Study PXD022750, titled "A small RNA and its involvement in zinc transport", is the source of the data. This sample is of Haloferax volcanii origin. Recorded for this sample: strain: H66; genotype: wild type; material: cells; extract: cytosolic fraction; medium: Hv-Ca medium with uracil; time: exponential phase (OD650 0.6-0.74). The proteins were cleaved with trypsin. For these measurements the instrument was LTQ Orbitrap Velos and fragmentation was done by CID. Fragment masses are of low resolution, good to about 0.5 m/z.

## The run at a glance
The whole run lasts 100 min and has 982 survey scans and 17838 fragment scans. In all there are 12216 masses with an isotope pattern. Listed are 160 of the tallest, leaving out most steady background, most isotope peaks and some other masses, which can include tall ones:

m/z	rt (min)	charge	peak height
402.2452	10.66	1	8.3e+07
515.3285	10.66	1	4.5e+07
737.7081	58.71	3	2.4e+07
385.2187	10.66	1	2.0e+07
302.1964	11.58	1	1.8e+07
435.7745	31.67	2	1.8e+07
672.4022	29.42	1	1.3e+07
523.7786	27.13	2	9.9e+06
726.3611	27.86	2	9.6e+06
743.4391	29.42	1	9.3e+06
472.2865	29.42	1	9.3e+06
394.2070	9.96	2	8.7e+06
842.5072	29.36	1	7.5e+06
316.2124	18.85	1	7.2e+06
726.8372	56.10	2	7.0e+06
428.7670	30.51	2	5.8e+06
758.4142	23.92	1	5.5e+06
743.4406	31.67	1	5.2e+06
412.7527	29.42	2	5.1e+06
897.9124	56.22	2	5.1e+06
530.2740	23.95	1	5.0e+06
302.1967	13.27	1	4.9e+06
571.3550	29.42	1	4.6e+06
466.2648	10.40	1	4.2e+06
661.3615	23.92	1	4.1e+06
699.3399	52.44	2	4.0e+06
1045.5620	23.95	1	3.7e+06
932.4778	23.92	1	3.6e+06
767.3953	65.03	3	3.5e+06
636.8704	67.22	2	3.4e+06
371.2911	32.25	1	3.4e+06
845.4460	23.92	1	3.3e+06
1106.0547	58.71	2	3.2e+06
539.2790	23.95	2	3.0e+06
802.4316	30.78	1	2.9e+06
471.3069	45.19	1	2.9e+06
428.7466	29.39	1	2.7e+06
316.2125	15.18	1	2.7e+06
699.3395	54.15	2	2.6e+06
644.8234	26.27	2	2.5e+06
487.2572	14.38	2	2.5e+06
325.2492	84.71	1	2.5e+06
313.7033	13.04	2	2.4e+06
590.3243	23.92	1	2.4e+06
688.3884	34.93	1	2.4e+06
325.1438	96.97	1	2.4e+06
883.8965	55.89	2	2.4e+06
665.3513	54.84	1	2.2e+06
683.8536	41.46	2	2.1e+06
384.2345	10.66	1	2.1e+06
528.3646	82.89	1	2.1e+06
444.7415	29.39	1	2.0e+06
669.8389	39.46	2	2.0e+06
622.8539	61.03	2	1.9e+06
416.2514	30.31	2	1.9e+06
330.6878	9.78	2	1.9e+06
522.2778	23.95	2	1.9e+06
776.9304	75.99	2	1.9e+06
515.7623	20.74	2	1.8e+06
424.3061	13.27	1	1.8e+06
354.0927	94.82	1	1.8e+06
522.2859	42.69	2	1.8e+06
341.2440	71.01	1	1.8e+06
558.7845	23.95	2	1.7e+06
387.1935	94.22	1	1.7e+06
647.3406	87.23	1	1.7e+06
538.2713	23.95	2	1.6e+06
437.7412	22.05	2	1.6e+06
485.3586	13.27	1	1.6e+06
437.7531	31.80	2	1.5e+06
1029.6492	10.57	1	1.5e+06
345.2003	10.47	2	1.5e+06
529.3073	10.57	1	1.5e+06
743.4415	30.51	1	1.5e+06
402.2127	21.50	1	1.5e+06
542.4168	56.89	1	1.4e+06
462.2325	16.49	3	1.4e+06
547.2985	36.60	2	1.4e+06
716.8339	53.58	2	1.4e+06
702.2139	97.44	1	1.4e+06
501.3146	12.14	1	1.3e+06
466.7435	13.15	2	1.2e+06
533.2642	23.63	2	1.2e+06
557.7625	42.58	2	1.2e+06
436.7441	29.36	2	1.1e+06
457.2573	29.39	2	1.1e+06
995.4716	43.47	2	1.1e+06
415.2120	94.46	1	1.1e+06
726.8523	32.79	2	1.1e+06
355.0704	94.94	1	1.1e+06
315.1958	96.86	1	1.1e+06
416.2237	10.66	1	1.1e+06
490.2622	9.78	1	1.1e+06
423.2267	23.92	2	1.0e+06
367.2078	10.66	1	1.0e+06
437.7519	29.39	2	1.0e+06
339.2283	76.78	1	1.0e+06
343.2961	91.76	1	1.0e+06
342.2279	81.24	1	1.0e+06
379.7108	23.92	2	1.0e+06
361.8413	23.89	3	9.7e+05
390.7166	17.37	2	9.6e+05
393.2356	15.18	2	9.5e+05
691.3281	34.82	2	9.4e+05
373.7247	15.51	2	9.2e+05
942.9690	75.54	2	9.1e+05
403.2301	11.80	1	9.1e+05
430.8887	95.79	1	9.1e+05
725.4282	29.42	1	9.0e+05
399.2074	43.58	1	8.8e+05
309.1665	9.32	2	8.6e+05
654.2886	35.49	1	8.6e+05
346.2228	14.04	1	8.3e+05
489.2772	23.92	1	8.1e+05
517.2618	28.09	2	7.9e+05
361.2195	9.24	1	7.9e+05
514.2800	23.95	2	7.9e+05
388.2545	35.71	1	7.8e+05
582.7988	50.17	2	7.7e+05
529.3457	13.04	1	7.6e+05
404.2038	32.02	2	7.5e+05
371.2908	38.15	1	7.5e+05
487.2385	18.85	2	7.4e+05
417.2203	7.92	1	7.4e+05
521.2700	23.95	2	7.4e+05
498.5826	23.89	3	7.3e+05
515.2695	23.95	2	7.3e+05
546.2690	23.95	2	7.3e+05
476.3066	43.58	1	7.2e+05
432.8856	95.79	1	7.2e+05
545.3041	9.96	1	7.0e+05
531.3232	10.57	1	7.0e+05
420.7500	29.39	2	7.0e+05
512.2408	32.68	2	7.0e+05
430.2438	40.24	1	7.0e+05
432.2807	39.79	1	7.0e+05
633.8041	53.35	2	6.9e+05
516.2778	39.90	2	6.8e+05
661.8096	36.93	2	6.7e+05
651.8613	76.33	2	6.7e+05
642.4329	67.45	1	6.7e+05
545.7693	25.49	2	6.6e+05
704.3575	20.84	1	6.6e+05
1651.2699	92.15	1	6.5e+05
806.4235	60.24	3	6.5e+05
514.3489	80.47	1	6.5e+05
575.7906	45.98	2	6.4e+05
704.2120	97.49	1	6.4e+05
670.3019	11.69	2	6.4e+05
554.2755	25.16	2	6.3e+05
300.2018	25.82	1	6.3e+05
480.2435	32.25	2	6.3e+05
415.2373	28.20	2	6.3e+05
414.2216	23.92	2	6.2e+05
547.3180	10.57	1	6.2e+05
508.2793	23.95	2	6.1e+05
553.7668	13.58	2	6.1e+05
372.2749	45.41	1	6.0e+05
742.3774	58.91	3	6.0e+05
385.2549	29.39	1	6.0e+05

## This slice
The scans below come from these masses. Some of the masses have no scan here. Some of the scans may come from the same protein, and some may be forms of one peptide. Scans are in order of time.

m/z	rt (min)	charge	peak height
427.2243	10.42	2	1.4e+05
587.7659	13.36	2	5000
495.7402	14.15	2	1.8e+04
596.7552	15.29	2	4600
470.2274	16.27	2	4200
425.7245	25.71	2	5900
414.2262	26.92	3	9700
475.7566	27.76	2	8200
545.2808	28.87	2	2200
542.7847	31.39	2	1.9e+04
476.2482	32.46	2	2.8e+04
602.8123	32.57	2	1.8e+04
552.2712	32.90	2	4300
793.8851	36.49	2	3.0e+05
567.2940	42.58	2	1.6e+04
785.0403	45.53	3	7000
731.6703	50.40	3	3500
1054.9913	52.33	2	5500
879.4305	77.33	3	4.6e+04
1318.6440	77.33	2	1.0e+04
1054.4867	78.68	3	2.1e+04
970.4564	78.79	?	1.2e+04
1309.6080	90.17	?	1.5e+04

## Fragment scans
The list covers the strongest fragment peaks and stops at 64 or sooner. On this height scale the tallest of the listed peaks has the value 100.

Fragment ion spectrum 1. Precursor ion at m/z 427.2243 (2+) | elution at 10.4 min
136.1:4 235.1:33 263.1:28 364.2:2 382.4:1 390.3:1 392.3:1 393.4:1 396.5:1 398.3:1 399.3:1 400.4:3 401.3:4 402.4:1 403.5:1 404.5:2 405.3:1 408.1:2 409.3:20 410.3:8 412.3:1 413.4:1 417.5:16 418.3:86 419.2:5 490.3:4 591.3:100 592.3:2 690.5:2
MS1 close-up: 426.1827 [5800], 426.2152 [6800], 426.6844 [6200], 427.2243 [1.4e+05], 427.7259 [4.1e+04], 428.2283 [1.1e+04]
Potential peptides:
1. YVTTNAGK (90%)
Assigned peaks:
490.3,y5
591.3,y6 +T
263.1,b2 +YV
364.2,b3 +T
235.1,a2
418.3,precursor-18(2+)
592.3,y6 M+1

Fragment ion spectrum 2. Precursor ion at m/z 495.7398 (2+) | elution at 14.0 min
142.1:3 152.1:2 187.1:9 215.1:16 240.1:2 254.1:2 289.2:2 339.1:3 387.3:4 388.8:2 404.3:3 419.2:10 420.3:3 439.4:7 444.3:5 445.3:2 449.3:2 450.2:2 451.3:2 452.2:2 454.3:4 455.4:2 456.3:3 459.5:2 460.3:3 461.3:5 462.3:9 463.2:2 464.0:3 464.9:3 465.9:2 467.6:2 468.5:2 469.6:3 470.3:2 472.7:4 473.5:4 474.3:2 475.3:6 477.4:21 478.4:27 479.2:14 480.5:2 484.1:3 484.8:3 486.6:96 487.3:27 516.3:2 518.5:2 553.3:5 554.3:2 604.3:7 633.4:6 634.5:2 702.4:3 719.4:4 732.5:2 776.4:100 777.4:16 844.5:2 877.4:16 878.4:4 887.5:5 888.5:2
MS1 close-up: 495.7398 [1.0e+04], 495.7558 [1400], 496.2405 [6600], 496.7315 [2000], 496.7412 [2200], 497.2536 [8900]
Potential peptides:
1. LTGDEADAAK (99%)
Assigned peaks:
289.2,y3 +AAK
404.3,y4 +D
475.3,y5 +A
604.3,y6 +E
719.4,y7 +D
776.4,y8 +G
877.4,y9 +T
439.4,y9(2+)
215.1,b2 +LT
516.3,b5 +GDE
187.1,a2
486.6,precursor-18(2+)
777.4,y8 M+1
878.4,y9 M+1

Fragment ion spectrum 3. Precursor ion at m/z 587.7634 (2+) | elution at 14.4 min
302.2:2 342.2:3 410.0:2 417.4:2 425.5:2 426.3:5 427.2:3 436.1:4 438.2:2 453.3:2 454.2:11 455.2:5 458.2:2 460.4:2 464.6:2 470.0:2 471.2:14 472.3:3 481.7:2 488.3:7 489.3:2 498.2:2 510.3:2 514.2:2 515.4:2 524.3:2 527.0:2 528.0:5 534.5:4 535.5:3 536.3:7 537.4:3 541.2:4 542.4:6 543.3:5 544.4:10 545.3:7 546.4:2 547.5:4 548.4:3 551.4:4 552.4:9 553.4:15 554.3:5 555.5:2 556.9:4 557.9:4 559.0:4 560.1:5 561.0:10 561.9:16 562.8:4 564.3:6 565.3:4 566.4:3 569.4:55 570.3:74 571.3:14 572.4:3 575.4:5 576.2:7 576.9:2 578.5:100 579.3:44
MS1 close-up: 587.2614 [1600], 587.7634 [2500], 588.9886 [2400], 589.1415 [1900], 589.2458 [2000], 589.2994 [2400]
Potential peptides: unassigned

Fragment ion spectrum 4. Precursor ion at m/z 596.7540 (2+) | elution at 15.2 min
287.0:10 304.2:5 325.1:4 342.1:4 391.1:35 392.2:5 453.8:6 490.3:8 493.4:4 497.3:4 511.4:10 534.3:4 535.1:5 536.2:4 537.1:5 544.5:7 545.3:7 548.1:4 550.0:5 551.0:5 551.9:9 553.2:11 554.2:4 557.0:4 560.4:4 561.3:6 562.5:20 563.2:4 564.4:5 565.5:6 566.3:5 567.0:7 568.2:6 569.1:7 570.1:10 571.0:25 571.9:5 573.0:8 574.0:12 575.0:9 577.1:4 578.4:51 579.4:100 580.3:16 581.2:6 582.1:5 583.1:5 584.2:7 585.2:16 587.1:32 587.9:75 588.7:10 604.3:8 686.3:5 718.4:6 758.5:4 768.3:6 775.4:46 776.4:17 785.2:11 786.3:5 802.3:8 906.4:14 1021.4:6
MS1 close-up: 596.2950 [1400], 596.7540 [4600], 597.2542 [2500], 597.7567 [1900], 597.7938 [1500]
Potential peptides:
1. GNDMGNNVSER (99%)
Assigned peaks:
304.2,y2 +ER
391.1,y3 +S
490.3,y4 +V
604.3,y5 +N
718.4,y6 +N
775.4,y7 +G
906.4,y8 +M
1021.4,y9 +D
511.4,y9(2+)
287.0,b3 +GND
802.3,b8
587.9,precursor-18(2+)
392.2,y3 M+1
776.4,y7 M+1

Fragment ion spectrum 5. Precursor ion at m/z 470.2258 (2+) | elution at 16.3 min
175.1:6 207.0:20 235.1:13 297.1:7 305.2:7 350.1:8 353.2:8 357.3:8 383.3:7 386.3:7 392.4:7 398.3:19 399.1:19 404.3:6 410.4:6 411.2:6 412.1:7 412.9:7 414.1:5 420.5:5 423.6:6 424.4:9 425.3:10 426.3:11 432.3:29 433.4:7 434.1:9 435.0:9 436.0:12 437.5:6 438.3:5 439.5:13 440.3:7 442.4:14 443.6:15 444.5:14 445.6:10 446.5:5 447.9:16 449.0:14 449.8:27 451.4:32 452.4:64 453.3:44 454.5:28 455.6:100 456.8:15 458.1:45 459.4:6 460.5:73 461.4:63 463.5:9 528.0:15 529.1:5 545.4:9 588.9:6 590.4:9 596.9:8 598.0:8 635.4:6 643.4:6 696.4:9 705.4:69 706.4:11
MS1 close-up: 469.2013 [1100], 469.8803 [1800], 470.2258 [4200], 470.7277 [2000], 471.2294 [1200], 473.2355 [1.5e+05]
Potential peptides:
1. AYDEGVASK (99%)
Assigned peaks:
305.2,y3 +ASK
404.3,y4 +V
590.4,y6 +EG
705.4,y7 +D
435.0,y8(2+) +Y
235.1,b2 +AY
350.1,b3 +D
635.4,b6 +EGV
386.3,y4-18
207.0,a2

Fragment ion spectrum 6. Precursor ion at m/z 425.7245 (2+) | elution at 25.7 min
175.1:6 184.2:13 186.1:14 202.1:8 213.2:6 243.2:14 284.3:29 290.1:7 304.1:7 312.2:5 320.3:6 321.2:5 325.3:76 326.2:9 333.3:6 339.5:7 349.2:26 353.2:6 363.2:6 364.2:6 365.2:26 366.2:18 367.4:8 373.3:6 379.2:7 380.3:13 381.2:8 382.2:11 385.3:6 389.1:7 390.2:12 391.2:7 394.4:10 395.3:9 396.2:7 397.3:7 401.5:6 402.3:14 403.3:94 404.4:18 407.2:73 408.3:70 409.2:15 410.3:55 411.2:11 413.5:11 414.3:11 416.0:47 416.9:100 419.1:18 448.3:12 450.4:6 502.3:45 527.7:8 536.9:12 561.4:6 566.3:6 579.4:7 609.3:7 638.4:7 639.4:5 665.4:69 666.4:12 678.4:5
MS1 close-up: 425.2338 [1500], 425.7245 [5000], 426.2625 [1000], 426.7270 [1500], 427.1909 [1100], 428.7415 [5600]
Potential peptides:
1. ANYVIDR (99%)
Assigned peaks:
175.1,y1 +R
290.1,y2 +D
403.3,y3 +I
502.3,y4 +V
665.4,y5 +Y
333.3,y5(2+)
390.2,y6(2+) +N
186.1,b2 +AN
349.2,b3 +Y
448.3,b4 +V
561.4,b5 +I
385.3,y3-18
416.9,precursor-18(2+)
404.4,y3 M+1
666.4,y5 M+1

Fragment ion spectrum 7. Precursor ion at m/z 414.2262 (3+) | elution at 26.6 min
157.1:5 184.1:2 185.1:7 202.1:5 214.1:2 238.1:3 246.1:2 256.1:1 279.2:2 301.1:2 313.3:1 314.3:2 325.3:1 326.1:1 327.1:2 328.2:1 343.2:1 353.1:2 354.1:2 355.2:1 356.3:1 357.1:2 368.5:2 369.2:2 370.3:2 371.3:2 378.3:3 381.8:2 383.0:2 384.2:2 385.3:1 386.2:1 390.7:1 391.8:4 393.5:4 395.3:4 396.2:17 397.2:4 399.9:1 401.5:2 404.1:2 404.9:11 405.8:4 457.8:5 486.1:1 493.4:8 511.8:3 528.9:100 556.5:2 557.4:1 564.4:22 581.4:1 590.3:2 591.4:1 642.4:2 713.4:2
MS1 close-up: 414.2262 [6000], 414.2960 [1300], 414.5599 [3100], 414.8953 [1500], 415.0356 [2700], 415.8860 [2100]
Potential peptides:
1. LAAAELDEPRR (95%)
Assigned peaks:
279.2,y4(2+)
393.5,y6(2+) +LD
457.8,y7(2+) +E
493.4,y8(2+) +A
528.9,y9(2+) +A
564.4,y10(2+) +A
185.1,b2 +LA
238.1,b3-18

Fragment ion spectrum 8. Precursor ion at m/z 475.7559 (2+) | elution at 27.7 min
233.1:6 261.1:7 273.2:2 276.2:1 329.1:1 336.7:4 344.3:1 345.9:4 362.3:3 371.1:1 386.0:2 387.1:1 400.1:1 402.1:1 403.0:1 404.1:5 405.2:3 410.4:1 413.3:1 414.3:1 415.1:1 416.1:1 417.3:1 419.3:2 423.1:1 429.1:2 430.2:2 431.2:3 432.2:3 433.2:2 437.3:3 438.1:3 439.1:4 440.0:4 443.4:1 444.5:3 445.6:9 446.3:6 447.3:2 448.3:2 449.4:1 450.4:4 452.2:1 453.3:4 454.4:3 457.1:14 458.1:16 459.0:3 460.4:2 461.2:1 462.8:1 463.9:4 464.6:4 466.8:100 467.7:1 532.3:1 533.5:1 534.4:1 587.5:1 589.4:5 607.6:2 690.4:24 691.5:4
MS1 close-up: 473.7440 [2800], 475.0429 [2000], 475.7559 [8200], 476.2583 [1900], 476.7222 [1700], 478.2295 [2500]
Potential peptides:
1. LFTGSVNGR (99%)
Assigned peaks:
445.6,y4
589.4,y6 +GS
690.4,y7 +T
261.1,b2 +LF
362.3,b3 +T
233.1,a2
466.8,precursor-18(2+)

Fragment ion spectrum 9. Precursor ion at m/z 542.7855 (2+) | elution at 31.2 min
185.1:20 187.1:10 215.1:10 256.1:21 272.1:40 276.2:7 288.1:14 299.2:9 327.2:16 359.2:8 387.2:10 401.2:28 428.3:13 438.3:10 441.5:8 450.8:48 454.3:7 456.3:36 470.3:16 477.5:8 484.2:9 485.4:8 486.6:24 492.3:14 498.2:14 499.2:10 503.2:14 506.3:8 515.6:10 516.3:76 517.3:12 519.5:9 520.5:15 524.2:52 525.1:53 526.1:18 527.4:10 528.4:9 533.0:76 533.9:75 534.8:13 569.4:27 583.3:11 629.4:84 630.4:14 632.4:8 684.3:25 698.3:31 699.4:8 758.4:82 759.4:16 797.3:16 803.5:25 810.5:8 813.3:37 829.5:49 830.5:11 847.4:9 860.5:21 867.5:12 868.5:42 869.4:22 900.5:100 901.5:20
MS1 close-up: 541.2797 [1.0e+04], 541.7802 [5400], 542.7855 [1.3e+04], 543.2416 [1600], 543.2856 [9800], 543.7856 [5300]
Potential peptides:
1. LAAAELDEPR (99%)
Assigned peaks:
272.1,y2 +PR
401.2,y3 +E
516.3,y4 +D
629.4,y5 +L
758.4,y6 +E
829.5,y7 +A
900.5,y8 +A
450.8,y8(2+)
185.1,b2 +LA
256.1,b3 +A
327.2,b4 +A
456.3,b5 +E
569.4,b6 +L
813.3,b8 +DE
477.5,y9-18(2+)
438.3,b5-18
299.2,a4
517.3,y4 M+1
630.4,y5 M+1
759.4,y6 M+1
830.5,y7 M+1
901.5,y8 M+1

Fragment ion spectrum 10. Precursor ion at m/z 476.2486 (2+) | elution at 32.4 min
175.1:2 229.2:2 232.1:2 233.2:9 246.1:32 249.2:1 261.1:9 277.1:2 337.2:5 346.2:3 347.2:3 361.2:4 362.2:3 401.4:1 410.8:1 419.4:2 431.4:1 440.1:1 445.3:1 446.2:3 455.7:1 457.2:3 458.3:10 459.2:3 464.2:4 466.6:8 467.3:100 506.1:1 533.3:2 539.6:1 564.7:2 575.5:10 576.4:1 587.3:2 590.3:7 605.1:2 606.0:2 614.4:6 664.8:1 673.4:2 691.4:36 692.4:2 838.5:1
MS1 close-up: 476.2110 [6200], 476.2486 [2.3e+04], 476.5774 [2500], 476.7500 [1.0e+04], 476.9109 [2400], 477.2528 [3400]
Potential peptides:
1. LFTGSVN[Deamidated]GR (95%)
Assigned peaks:
175.1,y1 +R
232.1,y2 +G
347.2,y3 +N[Deamidated]
446.2,y4 +V
533.3,y5 +S
590.3,y6 +G
691.4,y7 +T
346.2,y7(2+)
261.1,b2 +LF
362.2,b3 +T
337.2,y7-18(2+)
233.2,a2
467.3,precursor-18(2+)

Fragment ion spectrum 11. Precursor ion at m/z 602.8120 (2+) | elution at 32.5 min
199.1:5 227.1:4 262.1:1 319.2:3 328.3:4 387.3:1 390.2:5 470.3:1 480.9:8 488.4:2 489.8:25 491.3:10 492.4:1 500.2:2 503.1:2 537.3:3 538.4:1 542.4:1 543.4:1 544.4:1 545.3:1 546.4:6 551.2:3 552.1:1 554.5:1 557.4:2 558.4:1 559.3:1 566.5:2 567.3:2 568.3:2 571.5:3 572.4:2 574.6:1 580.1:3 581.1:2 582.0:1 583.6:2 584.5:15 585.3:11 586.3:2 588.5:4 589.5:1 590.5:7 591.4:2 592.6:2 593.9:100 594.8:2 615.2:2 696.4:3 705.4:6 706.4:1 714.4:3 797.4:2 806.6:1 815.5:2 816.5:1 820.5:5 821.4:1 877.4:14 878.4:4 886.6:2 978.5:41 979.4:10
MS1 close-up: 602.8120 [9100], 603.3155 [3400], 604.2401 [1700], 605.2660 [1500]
Potential peptides:
1. LLTGDDVTAGSR (99%)
Assigned peaks:
319.2,y3 +GSR
390.2,y4 +A
491.3,y5 +T
590.5,y6 +V
705.4,y7 +D
820.5,y8 +D
877.4,y9 +G
978.5,y10 +T
489.8,y10(2+)
546.4,y11(2+) +L
227.1,b2 +LL
328.3,b3 +T
714.4,b7
815.5,b8 +T
537.3,y11-18(2+)
696.4,b7-18
199.1,a2
593.9,precursor-18(2+)
492.4,y5 M+1
591.4,y6 M+1
706.4,y7 M+1
816.5,b8 M+1
821.4,y8 M+1
878.4,y9 M+1
979.4,y10 M+1

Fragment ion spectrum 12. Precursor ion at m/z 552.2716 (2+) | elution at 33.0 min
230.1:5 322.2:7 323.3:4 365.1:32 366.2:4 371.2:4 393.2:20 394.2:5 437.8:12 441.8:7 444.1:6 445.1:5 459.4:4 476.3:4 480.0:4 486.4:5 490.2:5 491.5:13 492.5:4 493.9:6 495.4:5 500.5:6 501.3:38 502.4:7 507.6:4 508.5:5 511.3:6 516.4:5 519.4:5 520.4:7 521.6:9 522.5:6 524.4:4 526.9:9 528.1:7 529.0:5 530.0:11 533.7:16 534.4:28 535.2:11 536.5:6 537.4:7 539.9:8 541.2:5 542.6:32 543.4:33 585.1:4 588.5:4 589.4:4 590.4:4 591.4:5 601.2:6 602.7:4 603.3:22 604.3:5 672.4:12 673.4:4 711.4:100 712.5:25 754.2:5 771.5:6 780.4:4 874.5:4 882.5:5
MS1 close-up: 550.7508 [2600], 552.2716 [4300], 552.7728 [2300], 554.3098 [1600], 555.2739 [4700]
Potential peptides:
1. GGDYPIPGAEK (85%)
Assigned peaks:
501.3,y5
711.4,y7 +PI
874.5,y8 +Y
437.8,y8(2+)
230.1,b3 +GGD
393.2,b4 +Y
490.2,b5 +P
603.3,b6 +I
365.1,a4
672.4,a7
543.4,precursor-18(2+)
394.2,b4 M+1
502.4,y5 M+1
604.3,b6 M+1
712.5,y7 M+1

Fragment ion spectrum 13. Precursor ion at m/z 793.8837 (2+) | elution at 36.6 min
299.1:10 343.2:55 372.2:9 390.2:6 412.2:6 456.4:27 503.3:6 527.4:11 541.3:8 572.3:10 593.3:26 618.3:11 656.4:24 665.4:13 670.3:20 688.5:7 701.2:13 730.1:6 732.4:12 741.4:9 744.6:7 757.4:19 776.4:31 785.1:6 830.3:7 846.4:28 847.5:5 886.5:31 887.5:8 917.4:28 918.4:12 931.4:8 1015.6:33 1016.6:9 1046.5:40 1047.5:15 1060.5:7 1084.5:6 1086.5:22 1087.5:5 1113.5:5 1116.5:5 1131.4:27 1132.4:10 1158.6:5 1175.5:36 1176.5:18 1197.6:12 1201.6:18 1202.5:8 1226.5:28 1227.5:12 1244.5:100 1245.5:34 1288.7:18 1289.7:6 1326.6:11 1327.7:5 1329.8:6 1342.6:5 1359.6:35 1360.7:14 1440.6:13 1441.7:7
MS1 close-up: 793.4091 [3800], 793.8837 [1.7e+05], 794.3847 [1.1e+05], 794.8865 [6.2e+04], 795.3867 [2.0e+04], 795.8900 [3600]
Potential peptides:
1. GAEQDAEETEALPVK (99%)
Assigned peaks:
343.2,y3 +PVK
456.4,y4 +L
527.4,y5 +A
656.4,y6 +E
757.4,y7 +T
886.5,y8 +E
1015.6,y9 +E
1086.5,y10 +A
1201.6,y11 +D
665.4,y12(2+) +Q
730.1,y13(2+) +E
572.3,b6
701.2,b7 +E
830.3,b8 +E
931.4,b9 +T
1060.5,b10 +E
1131.4,b11 +A
1244.5,b12 +L
1440.6,b14 +PV
1113.5,b11-18
1226.5,b12-18
785.1,precursor-18(2+)
887.5,y8 M+1
1016.6,y9 M+1
1087.5,y10 M+1
1132.4,b11 M+1
1202.5,y11 M+1
1245.5,b12 M+1

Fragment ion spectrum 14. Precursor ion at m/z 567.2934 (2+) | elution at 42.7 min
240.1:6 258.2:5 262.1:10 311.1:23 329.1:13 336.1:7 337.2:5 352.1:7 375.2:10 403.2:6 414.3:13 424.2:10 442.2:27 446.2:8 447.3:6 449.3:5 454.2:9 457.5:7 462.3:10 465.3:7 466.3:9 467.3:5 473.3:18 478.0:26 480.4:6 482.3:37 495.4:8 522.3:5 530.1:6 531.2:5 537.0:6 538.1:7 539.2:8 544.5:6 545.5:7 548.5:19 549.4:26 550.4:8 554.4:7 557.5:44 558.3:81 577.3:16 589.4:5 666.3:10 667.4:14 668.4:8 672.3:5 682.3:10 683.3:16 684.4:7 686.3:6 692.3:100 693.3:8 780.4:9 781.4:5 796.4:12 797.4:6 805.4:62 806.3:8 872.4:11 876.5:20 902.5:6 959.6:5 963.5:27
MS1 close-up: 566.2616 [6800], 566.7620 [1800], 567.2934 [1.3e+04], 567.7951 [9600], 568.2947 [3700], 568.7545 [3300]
Potential peptides:
1. GLSAIDDSLSR (99%)
Assigned peaks:
262.1,y2 +SR
375.2,y3 +L
462.3,y4 +S
577.3,y5 +D
692.3,y6 +D
805.4,y7 +I
403.2,y7(2+)
876.5,y8 +A
963.5,y9 +S
482.3,y9(2+)
258.2,b3 +GLS
329.1,b4 +A
442.2,b5 +I
672.3,b7 +DD
872.4,b9 +SL
959.6,b10 +S
240.1,b3-18
311.1,b4-18
424.2,b5-18
414.3,a5
558.3,precursor-18(2+)
693.3,y6 M+1
806.3,y7 M+1

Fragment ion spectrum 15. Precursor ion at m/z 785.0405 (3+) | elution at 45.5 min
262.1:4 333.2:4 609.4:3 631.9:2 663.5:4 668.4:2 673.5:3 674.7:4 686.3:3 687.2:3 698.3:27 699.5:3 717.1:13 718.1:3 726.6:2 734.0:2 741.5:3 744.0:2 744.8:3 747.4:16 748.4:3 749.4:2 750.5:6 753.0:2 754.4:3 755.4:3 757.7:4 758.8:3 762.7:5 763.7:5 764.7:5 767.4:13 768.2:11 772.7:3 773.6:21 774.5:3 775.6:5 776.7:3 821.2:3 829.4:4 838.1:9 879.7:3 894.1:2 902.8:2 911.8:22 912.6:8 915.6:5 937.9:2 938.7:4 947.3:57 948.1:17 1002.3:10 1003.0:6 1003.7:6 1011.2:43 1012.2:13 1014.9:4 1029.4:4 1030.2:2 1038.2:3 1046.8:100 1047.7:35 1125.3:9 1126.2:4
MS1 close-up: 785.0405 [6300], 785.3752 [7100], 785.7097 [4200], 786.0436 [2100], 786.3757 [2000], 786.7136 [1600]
Potential peptides:
1. NFAQAM[Oxidation]ELSQNVEDEQSLKR (90%)
Assigned peaks:
609.4,y10(2+)
673.5,y11(2+) +Q
717.1,y12(2+) +S
773.6,y13(2+) +L
838.1,y14(2+) +E
911.8,y15(2+) +M[Oxidation]
947.3,y16(2+) +A
1011.2,y17(2+) +Q
1046.8,y18(2+) +A
698.3,y18(3+)
747.4,y19(3+) +F
262.1,b2 +NF
333.2,b3 +A
1002.3,y17-18(2+)

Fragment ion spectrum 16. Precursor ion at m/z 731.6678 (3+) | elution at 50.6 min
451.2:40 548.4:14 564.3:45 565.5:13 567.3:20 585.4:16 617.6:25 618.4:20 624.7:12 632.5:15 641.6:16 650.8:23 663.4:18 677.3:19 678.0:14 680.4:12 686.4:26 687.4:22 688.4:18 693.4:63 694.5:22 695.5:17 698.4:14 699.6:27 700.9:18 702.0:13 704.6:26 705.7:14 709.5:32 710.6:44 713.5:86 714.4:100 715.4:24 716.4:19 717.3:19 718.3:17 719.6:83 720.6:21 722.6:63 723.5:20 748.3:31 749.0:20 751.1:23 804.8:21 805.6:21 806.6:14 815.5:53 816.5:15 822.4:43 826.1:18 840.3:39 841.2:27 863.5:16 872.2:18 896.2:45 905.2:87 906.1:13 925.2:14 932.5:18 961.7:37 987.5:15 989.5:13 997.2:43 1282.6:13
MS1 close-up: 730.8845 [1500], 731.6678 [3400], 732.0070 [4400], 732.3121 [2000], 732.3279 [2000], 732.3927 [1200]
Potential peptides:
1. EAAIEALREDSDAEEIEM[Oxidation]R (99%)
Assigned peaks:
451.2,y3 +EM[Oxidation]R
564.3,y4 +I
693.4,y5 +E
822.4,y6 +E
548.4,y9(2+) +SDA
748.3,y12(2+) +RED
804.8,y13(2+) +L
840.3,y14(2+) +A
905.2,y15(2+) +E
961.7,y16(2+) +I
997.2,y17(2+) +A
585.4,b6
698.4,b7 +L
650.8,b12(2+)
686.4,b13(2+) +A
751.1,b14(2+) +E
815.5,b15(2+) +E
872.2,b16(2+) +I
567.3,b6-18
680.4,b7-18
1282.6,b12-18
694.5,y5 M+1

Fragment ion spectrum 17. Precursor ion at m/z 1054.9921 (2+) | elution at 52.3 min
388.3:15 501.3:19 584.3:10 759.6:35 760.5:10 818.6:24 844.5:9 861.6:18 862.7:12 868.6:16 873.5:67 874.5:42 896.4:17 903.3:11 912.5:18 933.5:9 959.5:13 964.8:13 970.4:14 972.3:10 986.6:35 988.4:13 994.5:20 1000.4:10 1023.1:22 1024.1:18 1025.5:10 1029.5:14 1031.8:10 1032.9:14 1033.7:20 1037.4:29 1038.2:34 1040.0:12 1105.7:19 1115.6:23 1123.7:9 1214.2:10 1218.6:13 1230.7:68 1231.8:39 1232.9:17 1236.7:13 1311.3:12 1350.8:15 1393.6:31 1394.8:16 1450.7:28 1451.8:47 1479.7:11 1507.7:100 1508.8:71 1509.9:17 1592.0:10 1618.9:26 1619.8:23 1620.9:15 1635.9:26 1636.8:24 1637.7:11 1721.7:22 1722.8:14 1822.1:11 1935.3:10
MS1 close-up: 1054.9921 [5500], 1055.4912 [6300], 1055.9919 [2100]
Potential peptides:
1. TGESVQGGYDEINEEIVNR (99%)
Assigned peaks:
388.3,y3 +VNR
501.3,y4 +I
759.6,y6 +EE
873.5,y7 +N
986.6,y8 +I
1115.6,y9 +E
1230.7,y10 +D
1393.6,y11 +Y
1450.7,y12 +G
1507.7,y13 +G
1635.9,y14 +Q
818.6,y14(2+)
1822.1,y16 +SV
994.5,b10
1123.7,b11 +E
1236.7,b12 +I
1350.8,b13 +N
1479.7,b14 +E
1721.7,b16 +EI
1618.9,y14-17
584.3,b6-18
1218.6,b12-18
760.5,y6 M+1
874.5,y7 M+1
1231.8,y10 M+1
1394.8,y11 M+1
1508.8,y13 M+1
1619.8,y14-17 M+1
1636.8,y14 M+1
1722.8,b16 M+1

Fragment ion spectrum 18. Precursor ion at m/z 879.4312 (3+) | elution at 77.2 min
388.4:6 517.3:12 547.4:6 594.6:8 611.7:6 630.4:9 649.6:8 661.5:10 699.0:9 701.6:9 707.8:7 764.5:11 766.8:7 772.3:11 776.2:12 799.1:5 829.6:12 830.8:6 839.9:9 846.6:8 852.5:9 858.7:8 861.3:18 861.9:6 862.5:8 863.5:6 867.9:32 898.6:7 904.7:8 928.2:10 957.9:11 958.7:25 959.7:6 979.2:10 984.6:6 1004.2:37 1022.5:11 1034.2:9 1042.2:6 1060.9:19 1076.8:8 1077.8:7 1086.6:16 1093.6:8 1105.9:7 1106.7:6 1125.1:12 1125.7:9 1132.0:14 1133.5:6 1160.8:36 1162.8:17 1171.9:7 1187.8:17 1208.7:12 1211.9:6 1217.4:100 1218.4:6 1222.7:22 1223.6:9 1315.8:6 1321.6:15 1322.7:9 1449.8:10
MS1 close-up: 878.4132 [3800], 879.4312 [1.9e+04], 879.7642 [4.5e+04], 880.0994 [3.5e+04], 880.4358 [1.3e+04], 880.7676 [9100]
Potential peptides:
1. FM[Oxidation]LENLEEAEVQTQEQAIEALGK (99%)
Assigned peaks:
388.4,y4
517.3,y5 +E
630.4,y6 +I
701.6,y7 +A
829.6,y8 +Q
958.7,y9 +E
1086.6,y10 +Q
1187.8,y11 +T
594.6,y11(2+)
1315.8,y12 +Q
772.3,y14(2+) +EV
1171.9,y21(2+)
764.5,b6
1022.5,b8 +EE
1093.6,b9 +A
1222.7,b10 +E
1321.6,b11 +V
661.5,b11(2+)
1449.8,b12 +Q
776.2,b13(2+) +T
839.9,b14(2+) +Q
904.7,b15(2+) +E
1004.2,b17(2+) +QA
1060.9,b18(2+) +I
1125.1,b19(2+) +E
1160.8,b20(2+) +A
1217.4,b21(2+) +L
649.6,y12-18(2+)
699.0,y13-18(2+)
799.1,y15-18(2+)
928.2,y17-18(2+)
984.6,y18-18(2+)
1162.8,y21-18(2+)
1223.6,b10 M+1
1322.7,b11 M+1

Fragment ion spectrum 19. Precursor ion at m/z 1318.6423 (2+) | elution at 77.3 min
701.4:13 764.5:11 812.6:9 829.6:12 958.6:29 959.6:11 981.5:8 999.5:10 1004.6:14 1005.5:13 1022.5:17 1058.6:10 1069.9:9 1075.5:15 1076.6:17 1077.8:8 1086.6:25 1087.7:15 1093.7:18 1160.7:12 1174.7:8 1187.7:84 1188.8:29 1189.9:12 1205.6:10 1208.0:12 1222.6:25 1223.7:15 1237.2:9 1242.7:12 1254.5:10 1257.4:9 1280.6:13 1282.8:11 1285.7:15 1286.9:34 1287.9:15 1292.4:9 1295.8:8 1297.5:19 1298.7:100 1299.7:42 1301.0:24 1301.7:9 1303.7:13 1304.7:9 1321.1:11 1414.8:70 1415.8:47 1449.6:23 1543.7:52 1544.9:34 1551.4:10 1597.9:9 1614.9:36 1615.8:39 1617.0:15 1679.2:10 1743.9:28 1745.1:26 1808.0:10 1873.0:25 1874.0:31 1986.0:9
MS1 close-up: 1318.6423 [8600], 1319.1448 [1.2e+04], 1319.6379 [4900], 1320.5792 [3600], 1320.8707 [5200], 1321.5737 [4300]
The same neutral mass as scan 18, at another charge and at about the same time. Shared peaks include scan 18's b9, b10, b12, y7, y8, y9, y10 and y11.
Potential peptides:
1. FM[Oxidation]LENLEEAEVQTQEQAIEALGK (99%)
Assigned peaks:
701.4,y7
829.6,y8 +Q
958.6,y9 +E
1086.6,y10 +Q
1187.7,y11 +T
1414.8,y13 +VQ
1543.7,y14 +E
1614.9,y15 +A
1743.9,y16 +E
1873.0,y17 +E
1986.0,y18 +L
764.5,b6
1022.5,b8 +EE
1093.7,b9 +A
1222.6,b10 +E
1449.6,b12 +VQ
1808.0,b15 +TQE
812.6,y8-17
1298.7,y12-17
1075.5,b9-18
1076.6,b9-17
1205.6,b10-17
1303.7,b11-18
959.6,y9 M+1
1077.8,b9-17 M+1
1087.7,y10 M+1
1188.8,y11 M+1
1223.7,b10 M+1
1299.7,y12-17 M+1
1304.7,b11-18 M+1
1415.8,y13 M+1
1544.9,y14 M+1
1615.8,y15 M+1
1745.1,y16 M+1
1874.0,y17 M+1

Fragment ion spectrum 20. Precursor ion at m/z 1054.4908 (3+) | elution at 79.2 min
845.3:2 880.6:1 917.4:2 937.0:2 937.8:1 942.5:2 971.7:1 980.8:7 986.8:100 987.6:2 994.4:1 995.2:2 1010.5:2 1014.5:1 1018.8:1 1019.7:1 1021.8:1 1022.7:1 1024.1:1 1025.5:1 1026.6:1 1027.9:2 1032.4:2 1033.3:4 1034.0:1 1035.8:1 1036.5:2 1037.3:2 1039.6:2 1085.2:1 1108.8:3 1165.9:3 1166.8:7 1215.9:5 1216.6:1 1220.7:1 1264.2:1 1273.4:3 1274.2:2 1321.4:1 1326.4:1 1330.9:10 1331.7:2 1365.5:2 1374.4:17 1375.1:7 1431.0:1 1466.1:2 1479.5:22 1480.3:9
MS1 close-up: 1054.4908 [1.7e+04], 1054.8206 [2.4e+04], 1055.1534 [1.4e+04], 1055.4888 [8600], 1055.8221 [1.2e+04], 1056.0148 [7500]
Potential peptides:
1. GM[Oxidation]PLSDDVDLDDLADDTHGFVGADIEALTK (99%)
Assigned peaks:
917.4,y9
937.0,y18(2+)
1108.8,y21(2+) +LDD
1165.9,y22(2+) +D
1215.9,y23(2+) +V
1273.4,y24(2+) +D
1330.9,y25(2+) +D
1374.4,y26(2+) +S
1479.5,y28(2+) +PL
986.8,y28(3+)

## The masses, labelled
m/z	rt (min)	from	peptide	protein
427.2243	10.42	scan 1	YVTTNAGK	Non-canonical purine NTP pyrophosphatase (A0A6C0UTR2)
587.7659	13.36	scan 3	no label	-
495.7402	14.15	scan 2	LTGDEADAAK	3-hydroxybutyryl-CoA dehydrogenase (A0A8T5BYK4)
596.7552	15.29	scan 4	GNDMGNNVSER	CDC48 family AAA ATPase (A0A558GDU7)
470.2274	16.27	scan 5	AYDEGVASK	3-hydroxybutyryl-CoA dehydrogenase (A0A8T5BYK4)
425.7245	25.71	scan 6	ANYVIDR	DNA-directed RNA polymerase (A0A558GC96)
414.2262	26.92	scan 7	LAAAELDEPRR	Non-canonical purine NTP pyrophosphatase (A0A6C0UTR2)
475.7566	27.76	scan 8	LFTGSVNGR	Non-canonical purine NTP pyrophosphatase (A0A6C0UTR2)
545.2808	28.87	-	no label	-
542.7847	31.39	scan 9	LAAAELDEPR	Non-canonical purine NTP pyrophosphatase (A0A6C0UTR2)
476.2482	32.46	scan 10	LFTGSVN[Deamidated]GR	Non-canonical purine NTP pyrophosphatase (A0A6C0UTR2)
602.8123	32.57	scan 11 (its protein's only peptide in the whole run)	LLTGDDVTAGSR	rdfA (rests on one peptide)
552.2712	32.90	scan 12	GGDYPIPGAEK	cetZ1
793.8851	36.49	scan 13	GAEQDAEETEALPVK	Non-canonical purine NTP pyrophosphatase (A0A6C0UTR2)
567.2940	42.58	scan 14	GLSAIDDSLSR	3-hydroxybutyryl-CoA dehydrogenase (A0A8T5BYK4)
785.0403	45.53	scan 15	NFAQAM[Oxidation]ELSQNVEDEQSLKR	DNA-directed RNA polymerase (A0A558GC96)
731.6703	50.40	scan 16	EAAIEALREDSDAEEIEM[Oxidation]R	CDC48 family AAA ATPase (A0A558GDU7)
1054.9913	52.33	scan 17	TGESVQGGYDEINEEIVNR	cetZ1
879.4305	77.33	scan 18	FM[Oxidation]LENLEEAEVQTQEQAIEALGK	DNA-directed RNA polymerase (A0A558GC96)
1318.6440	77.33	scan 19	FM[Oxidation]LENLEEAEVQTQEQAIEALGK	DNA-directed RNA polymerase (A0A558GC96)
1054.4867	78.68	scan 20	GM[Oxidation]PLSDDVDLDDLADDTHGFVGADIEALTK	CDC48 family AAA ATPase (A0A558GDU7)
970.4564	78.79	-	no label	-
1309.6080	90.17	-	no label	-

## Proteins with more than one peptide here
- Scans 1, 7, 8, 9, 10 and 13: 5 peptides of Non-canonical purine NTP pyrophosphatase (FQA18_01350, A0A6C0UTR2). These scans cover residues 4-11, 92-102 and 136-159 of its 210 residues.
- Scans 2, 5 and 14: 3 peptides of 3-hydroxybutyryl-CoA dehydrogenase (JK351_01695, A0A8T5BYK4). These scans cover residues 46-56, 63-72 and 207-215 of its 286 residues.
- Scans 4, 16 and 20: 3 peptides of CDC48 family AAA ATPase (FQA18_03900, A0A558GDU7). These scans cover residues 372-401, 572-582 and 676-694 of its 743 residues.
- Scans 6, 15, 18 and 19: 3 peptides of DNA-directed RNA polymerase (FQA18_06735, A0A558GC96). These scans cover residues 258-280, 295-301 and 479-498 of its 521 residues.
- Scans 12 and 17: 2 peptides of Tubulin-like protein CetZ1 (cetZ1, D4GVD7). These scans cover residues 175-193 and 329-339 of its 395 residues.